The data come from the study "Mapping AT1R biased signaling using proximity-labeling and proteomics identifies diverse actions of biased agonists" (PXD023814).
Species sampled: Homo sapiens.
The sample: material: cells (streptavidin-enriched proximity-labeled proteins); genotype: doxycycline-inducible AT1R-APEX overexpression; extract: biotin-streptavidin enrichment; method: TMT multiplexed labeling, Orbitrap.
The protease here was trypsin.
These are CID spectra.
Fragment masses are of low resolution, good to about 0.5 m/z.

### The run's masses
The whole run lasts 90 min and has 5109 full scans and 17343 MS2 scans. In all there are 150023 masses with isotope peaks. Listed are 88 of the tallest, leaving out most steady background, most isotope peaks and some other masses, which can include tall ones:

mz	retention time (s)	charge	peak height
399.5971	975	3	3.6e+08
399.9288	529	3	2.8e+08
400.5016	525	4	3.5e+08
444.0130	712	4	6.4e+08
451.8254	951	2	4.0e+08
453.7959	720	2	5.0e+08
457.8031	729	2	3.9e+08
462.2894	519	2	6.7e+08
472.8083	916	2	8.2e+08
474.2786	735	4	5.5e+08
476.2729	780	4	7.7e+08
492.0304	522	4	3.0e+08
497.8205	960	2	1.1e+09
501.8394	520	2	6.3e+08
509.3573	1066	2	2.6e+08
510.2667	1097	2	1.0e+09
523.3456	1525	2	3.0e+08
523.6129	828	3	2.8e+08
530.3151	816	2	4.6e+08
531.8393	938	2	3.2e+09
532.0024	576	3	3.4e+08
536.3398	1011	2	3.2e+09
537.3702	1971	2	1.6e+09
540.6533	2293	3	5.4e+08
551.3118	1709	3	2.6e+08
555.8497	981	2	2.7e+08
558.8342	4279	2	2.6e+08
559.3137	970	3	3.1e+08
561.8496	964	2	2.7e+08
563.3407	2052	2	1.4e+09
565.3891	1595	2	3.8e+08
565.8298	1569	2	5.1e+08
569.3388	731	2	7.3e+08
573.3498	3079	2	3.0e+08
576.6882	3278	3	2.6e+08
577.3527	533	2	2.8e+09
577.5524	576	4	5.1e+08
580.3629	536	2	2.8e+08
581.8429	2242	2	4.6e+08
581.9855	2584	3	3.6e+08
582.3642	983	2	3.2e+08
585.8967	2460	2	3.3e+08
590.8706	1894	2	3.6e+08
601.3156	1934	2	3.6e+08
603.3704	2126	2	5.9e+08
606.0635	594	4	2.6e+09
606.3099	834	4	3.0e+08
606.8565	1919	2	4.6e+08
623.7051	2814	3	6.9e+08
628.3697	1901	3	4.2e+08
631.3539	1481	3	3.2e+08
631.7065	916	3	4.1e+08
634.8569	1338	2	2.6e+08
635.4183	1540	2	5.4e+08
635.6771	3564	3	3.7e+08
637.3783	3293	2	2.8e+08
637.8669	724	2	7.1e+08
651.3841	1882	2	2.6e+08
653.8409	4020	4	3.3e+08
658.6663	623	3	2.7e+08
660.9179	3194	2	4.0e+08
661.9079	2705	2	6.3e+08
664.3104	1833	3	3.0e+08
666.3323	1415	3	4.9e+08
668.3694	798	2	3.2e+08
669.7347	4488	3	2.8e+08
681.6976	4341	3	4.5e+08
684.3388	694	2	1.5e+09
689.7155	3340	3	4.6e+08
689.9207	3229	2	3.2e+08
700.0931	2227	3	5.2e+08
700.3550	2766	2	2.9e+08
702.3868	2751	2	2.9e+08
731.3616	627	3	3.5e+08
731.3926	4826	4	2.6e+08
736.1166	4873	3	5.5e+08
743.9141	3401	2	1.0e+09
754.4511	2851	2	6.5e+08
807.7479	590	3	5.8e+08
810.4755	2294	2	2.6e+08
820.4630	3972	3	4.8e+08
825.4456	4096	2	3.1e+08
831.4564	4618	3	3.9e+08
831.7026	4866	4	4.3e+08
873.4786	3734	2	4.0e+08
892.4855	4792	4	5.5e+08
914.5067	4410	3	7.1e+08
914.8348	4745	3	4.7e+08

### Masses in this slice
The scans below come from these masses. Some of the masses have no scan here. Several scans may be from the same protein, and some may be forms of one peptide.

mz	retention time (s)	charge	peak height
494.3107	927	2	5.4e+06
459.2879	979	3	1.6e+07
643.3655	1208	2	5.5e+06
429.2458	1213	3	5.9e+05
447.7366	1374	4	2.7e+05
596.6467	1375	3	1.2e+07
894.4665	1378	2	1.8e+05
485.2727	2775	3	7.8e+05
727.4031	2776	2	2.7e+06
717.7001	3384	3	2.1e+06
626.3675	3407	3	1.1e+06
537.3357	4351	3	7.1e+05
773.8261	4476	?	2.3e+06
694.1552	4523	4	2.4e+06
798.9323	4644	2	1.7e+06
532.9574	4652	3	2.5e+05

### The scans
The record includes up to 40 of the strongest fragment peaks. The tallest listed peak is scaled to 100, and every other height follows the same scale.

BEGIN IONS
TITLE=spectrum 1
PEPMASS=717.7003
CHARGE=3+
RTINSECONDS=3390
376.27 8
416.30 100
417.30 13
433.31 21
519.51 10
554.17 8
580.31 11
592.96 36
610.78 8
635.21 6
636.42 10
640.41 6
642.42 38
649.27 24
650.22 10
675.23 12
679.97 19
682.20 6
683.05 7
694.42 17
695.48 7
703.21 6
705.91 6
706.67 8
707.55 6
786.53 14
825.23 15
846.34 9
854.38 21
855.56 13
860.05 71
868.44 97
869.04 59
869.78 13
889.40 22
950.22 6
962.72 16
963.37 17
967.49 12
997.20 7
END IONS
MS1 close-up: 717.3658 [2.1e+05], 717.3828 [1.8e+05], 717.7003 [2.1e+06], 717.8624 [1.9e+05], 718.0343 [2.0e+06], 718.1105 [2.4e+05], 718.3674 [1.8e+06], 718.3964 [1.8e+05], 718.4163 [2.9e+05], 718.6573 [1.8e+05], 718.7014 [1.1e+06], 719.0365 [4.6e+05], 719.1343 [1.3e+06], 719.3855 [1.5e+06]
Matched peaks: 376.27 = y1 | 416.30 = b2 | 417.30 = b2 M+1 | 433.31 = y2 | 519.51 = b7(2+) | 580.31 = y3 | 592.96 = b8(2+) | 640.41 = b9-18(2+) | 649.27 = b9(2+) | 694.42 = y4 | 695.48 = y4 M+1 | 786.53 = b11(2+) | 854.38 = y5 | 855.56 = y5 M+1 | 860.05 = b12(2+) | 868.44 = y12(2+) | 967.49 = y6
Candidates, best first:
1) [TMT6plex]-ADPHC[Carbamidomethyl]LNFLC[Carbamidomethyl]NFGK[TMT6plex], very high

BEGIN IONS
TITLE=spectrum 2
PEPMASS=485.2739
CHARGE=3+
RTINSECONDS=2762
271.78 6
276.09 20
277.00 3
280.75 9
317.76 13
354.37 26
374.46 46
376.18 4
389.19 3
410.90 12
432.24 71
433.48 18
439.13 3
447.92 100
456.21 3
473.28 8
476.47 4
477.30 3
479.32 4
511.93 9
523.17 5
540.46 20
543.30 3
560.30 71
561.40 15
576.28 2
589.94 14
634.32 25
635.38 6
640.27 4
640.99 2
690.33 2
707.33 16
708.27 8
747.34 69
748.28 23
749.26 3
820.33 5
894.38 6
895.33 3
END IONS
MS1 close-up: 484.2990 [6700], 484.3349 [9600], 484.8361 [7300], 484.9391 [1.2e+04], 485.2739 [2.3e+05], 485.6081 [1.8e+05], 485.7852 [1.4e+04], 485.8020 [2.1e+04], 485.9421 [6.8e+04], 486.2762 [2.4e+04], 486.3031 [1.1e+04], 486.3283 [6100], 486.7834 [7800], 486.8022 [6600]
Matched peaks: 276.09 = y2 | 280.75 = y5(2+) | 317.76 = b3(2+) | 354.37 = y6(2+) | 410.90 = y7(2+) | 432.24 = y4 | 447.92 = b5(2+) | 511.93 = b6(2+) | 540.46 = b7(2+) | 560.30 = y5 | 561.40 = y5 M+1 | 589.94 = b8(2+) | 634.32 = b3 | 635.38 = b3 M+1 | 640.27 = b9(2+) | 690.33 = y6-17 | 707.33 = y6 | 708.27 = y6 M+1 | 747.34 = b4 | 748.28 = b4 M+1 | 820.33 = y7 | 894.38 = b5 | 895.33 = b5 M+1
Candidates, best first:
1) [TMT6plex]-EFQLFQGVTR, high

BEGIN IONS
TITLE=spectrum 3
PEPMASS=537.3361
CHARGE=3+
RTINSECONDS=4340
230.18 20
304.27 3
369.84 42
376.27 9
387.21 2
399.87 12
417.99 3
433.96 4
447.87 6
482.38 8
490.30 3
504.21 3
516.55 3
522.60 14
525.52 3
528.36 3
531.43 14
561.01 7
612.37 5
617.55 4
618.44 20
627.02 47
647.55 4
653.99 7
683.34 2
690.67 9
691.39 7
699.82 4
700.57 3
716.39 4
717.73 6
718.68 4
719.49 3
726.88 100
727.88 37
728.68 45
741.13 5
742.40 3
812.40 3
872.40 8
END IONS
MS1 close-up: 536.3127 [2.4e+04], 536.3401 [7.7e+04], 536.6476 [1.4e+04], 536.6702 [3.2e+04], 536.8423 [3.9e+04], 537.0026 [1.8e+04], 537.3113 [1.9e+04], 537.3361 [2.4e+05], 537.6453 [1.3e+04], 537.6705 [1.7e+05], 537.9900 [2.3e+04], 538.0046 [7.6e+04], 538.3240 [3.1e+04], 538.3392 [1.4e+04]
Matched peaks: 376.27 = y1 | 447.87 = b6(2+) | 490.30 = y2 | 561.01 = b8(2+) | 647.55 = y9(2+) | 716.39 = y4
Candidates, best first:
1) [TMT6plex]-STILVELINK[TMT6plex] plus a sodium ion in place of a proton (+21.982 Da), site not determined, low

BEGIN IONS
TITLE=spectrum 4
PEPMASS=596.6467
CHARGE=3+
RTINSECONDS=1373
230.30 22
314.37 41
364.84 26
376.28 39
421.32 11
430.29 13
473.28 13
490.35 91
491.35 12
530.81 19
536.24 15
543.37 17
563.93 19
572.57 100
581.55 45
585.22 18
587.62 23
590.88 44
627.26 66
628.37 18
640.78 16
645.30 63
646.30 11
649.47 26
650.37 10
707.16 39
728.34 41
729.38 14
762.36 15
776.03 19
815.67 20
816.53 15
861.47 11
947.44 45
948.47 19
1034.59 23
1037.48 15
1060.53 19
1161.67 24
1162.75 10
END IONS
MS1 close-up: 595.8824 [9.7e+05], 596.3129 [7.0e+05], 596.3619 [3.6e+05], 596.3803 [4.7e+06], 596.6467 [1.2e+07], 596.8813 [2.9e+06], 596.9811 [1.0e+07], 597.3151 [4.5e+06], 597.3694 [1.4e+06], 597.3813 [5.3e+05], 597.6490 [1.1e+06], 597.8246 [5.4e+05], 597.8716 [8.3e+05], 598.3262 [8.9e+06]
Matched peaks: 314.37 = y3(2+) | 364.84 = y4(2+) | 376.28 = y1 | 421.32 = y5(2+) | 473.28 = y2-17 | 490.35 = y2 | 491.35 = y2 M+1 | 530.81 = b7(2+) | 572.57 = y8(2+) | 581.55 = b8(2+) | 590.88 = precursor-18(3+) | 627.26 = y3 or b3-18 | 640.78 = b9-18(2+) | 645.30 = b3 | 646.30 = b3 M+1 | 707.16 = b10(2+) | 728.34 = y4 | 729.38 = y4 M+1 | 947.44 = b6 | 948.47 = b6 M+1 | 1060.53 = b7 | 1161.67 = b8 | 1162.75 = b8 M+1
Candidates, best first:
1) [TMT6plex]-WNDMGNITHNK[TMT6plex], very high

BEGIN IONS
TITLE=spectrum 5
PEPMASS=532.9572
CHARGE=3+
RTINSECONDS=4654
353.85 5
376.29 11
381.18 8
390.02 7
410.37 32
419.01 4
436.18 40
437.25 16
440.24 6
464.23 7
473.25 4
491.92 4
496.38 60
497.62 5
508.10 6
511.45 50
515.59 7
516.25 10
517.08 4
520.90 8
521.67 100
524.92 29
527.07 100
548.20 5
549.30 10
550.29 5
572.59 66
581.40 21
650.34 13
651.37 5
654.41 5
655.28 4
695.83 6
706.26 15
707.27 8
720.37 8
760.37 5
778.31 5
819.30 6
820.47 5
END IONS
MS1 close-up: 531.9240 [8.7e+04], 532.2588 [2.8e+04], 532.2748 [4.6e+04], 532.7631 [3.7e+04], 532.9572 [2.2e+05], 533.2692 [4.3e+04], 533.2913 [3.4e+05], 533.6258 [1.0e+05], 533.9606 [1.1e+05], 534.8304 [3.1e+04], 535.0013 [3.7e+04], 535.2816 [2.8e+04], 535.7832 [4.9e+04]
Matched peaks: 381.18 = y6-17(2+) or y6-18(2+) | 410.37 = b5(2+) | 436.18 = y3 | 437.25 = y3 M+1 | 516.25 = b7-18(2+) or b7-17(2+) | 524.92 = b7(2+) | 527.07 = precursor-18(3+) | 549.30 = y4 | 550.29 = y4 M+1 | 581.40 = b8(2+) | 650.34 = y5 | 651.37 = y5 M+1 | 706.26 = b4 | 707.27 = b4 M+1 | 760.37 = y6-18 | 778.31 = y6 | 819.30 = b5
Candidates, best first:
1) [TMT6plex]-FEEALQTIFNR, very high

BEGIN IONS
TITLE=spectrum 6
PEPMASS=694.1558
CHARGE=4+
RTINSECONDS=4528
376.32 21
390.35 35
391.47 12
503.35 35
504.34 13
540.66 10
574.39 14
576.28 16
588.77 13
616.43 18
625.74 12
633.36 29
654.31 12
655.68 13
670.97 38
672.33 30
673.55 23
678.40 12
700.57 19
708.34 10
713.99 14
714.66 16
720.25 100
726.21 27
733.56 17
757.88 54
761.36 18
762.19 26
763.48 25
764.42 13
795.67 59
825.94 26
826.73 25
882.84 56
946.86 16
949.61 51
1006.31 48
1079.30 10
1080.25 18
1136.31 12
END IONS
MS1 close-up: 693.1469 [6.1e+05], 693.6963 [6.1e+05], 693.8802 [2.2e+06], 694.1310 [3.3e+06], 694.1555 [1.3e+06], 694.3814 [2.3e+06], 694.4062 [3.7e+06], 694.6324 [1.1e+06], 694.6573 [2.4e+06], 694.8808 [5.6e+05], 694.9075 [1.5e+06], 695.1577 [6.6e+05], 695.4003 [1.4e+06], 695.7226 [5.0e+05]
Matched peaks: 376.32 = y1 | 540.66 = y8(2+) | 576.28 = y3 | 588.77 = y14(3+) | 672.33 = b4 | 700.57 = b17(3+) | 726.21 = y11(2+) | 733.56 = b18(3+) | 761.36 = y12(2+) | 825.94 = y13(2+) | 882.84 = y14(2+) | 946.86 = y15(2+) | 949.61 = y7-17
Candidates, best first:
1) [TMT6plex]-DILTPIQIEAAYHLGPHVISK[TMT6plex], very high

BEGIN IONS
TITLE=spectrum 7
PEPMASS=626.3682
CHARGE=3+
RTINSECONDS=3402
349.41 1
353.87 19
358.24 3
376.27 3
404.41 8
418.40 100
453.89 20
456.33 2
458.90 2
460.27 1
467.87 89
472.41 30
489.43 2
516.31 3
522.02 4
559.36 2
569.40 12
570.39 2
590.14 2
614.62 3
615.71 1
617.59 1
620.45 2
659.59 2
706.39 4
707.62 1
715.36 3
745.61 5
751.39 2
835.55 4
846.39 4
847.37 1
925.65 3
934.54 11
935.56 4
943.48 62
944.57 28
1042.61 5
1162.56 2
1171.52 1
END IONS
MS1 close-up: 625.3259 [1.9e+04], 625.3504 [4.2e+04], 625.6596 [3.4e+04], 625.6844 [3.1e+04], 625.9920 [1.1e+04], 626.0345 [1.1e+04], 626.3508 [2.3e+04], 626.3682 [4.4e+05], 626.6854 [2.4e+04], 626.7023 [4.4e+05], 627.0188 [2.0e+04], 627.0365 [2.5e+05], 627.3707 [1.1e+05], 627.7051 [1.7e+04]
Matched peaks: 353.87 = b4(2+) | 418.40 = b5(2+) | 456.33 = b2 | 460.27 = y3 | 467.87 = b6(2+) | 472.41 = y8(2+) | 516.31 = b7(2+) | 522.02 = y9(2+) | 559.36 = y4 | 569.40 = b3 | 570.39 = b3 M+1 | 620.45 = precursor-18(3+) | 706.39 = b4 | 835.55 = b5 | 846.39 = y7 | 847.37 = y7 M+1 | 934.54 = b6 | 935.56 = b6 M+1 | 943.48 = y8 | 944.57 = y8 M+1 | 1042.61 = y9 | 1171.52 = y10
Candidates, best first:
1) [TMT6plex]-LLLHEVPTGEVWVR, very high

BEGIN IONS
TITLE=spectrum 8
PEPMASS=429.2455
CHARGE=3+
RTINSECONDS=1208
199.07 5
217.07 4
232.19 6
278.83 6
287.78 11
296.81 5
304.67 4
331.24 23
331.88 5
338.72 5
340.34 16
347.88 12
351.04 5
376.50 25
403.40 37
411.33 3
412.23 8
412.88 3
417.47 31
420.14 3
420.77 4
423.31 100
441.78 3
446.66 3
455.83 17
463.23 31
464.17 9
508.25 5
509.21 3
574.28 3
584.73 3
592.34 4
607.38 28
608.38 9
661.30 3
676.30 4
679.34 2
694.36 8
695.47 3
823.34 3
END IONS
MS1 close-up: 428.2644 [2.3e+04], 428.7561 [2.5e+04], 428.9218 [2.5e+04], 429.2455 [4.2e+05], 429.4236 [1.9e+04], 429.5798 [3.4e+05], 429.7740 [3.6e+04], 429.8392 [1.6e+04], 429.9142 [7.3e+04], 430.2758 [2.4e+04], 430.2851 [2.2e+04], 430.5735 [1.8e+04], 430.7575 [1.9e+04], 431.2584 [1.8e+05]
Matched peaks: 232.19 = y2(2+) | 296.81 = y3(2+) | 331.24 = y4-18(2+) | 338.72 = b4-18(2+) | 340.34 = y4(2+) | 347.88 = b4(2+) | 403.40 = b5-18(2+) | 412.23 = b5(2+) | 423.31 = precursor-18(3+) | 446.66 = b6-18(2+) | 455.83 = b6(2+) | 463.23 = y2 or y6(2+) | 508.25 = b2 | 574.28 = y3-18 | 592.34 = y3 | 607.38 = b3 | 608.38 = b3 M+1 | 679.34 = y4 | 694.36 = b4 | 695.47 = b4 M+1 | 823.34 = b5
Candidates, best first:
1) [TMT6plex]-MFVSESK[TMT6plex], very high

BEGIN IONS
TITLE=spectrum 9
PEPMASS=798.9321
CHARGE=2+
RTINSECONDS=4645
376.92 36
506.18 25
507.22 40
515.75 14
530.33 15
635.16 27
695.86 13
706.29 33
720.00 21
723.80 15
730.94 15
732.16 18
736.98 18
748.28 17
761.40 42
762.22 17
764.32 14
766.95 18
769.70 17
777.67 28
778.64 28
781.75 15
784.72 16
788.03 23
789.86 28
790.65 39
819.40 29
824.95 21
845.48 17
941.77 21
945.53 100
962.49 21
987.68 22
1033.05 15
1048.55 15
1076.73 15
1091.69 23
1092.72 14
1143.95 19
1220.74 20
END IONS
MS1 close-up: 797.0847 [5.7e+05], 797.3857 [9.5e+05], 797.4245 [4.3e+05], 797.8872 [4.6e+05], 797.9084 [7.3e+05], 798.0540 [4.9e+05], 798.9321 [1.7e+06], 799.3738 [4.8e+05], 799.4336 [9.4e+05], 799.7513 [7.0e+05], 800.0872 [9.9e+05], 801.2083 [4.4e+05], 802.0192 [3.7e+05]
Matched peaks: 376.92 = b1 | 506.18 = b2 | 635.16 = b3 | 706.29 = b4 | 761.40 = y6-17 | 762.22 = y6-17 M+1 | 789.86 = precursor-18(2+) | 819.40 = b5 | 945.53 = y8-17 | 962.49 = y8 | 1048.55 = b7 | 1091.69 = y9 | 1092.72 = y9 M+1 | 1220.74 = y10
Candidates, best first:
1) [TMT6plex]-FEEALQTIFNR, very high

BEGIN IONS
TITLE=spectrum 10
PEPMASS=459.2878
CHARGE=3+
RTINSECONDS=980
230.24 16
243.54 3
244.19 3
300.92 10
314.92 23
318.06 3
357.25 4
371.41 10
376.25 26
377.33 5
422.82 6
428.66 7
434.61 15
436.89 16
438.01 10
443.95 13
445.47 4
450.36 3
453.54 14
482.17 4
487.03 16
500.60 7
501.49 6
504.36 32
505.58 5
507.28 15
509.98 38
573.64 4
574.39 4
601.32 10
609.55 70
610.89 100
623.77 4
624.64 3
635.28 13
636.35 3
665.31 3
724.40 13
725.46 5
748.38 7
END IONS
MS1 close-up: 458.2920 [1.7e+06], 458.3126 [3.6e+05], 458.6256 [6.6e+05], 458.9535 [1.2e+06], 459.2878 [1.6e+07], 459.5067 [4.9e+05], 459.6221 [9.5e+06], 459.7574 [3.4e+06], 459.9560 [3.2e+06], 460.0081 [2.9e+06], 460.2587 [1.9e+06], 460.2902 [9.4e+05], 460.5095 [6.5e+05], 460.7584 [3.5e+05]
Matched peaks: 314.92 = b3(2+) | 371.41 = b4(2+) | 376.25 = y1 | 377.33 = y1 M+1 | 436.89 = b5(2+) | 453.54 = precursor-18(3+) | 504.36 = y2 | 635.28 = y3 | 636.35 = y3 M+1 | 748.38 = y4
Candidates, best first:
1) [TMT6plex]-RLELMQK[TMT6plex], high
2) [TMT6plex]-IERLMQK[TMT6plex], very low

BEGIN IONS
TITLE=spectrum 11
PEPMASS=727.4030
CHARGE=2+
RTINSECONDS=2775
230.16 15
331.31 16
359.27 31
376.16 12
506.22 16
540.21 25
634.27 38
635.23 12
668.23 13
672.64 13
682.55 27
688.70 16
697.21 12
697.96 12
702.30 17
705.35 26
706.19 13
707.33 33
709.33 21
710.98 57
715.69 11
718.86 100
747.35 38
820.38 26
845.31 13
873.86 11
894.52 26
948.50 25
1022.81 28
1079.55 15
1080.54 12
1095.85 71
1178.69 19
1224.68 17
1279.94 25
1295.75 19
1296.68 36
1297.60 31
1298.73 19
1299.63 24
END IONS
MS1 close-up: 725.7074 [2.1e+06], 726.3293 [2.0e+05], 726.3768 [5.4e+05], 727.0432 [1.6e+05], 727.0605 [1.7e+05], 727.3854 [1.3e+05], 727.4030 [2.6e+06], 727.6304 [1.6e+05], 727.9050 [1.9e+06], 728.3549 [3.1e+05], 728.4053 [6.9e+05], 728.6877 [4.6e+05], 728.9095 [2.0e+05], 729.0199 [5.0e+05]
The same neutral mass as scan 2, in a different charge state and at about the same time. Shared peaks include that scan's b3, b4, b5, y6 and y7.
Matched peaks: 331.31 = a1 | 359.27 = b1 | 506.22 = b2 | 634.27 = b3 | 635.23 = b3 M+1 | 707.33 = y6 | 718.86 = precursor-18(2+) | 747.35 = b4 | 820.38 = y7 | 894.52 = b5 | 948.50 = y8 | 1022.81 = b6 | 1079.55 = b7 | 1080.54 = b7 M+1 | 1095.85 = y9 | 1178.69 = b8 | 1279.94 = b9
Candidates, best first:
1) [TMT6plex]-EFQLFQGVTR, very high

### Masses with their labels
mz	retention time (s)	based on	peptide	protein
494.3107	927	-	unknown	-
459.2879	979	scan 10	[TMT6plex]-RLELMQK[TMT6plex]	ITSN2
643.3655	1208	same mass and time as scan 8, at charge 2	[TMT6plex]-MFVSESK[TMT6plex]	RP2
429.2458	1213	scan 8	[TMT6plex]-MFVSESK[TMT6plex]	RP2
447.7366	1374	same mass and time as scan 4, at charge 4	[TMT6plex]-WNDMGNITHNK[TMT6plex]	PTPN14
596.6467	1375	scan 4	[TMT6plex]-WNDMGNITHNK[TMT6plex]	PTPN14
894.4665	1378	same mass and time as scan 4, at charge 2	[TMT6plex]-WNDMGNITHNK[TMT6plex]	PTPN14
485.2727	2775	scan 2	[TMT6plex]-EFQLFQGVTR	FTSJ1
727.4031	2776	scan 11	[TMT6plex]-EFQLFQGVTR	FTSJ1
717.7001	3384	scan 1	[TMT6plex]-ADPHC[Carbamidomethyl]LNFLC[Carbamidomethyl]NFGK[TMT6plex]	ITGA4
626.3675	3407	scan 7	[TMT6plex]-LLLHEVPTGEVWVR	ITSN2
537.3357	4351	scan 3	[TMT6plex]-STILVELINK[TMT6plex] + a sodium ion in place of a proton (+21.982 Da) (site open) (only a guess)	PTPN14, if the peptide is right
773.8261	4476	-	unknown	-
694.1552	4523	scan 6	[TMT6plex]-DILTPIQIEAAYHLGPHVISK[TMT6plex]	ITGA4
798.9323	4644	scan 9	[TMT6plex]-FEEALQTIFNR	MYO1D
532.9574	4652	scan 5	[TMT6plex]-FEEALQTIFNR	MYO1D

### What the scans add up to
- Scans 1 and 6: 2 peptides of Integrin alpha-4 (ITGA4, P13612). These scans cover residues 570-590 and 893-906 of its 1032 residues.
- Scans 7 and 10: 2 peptides of Intersectin-2 (ITSN2, Q9NZM3). These scans cover residues 679-685 and 1672-1685 of its 1697 residues.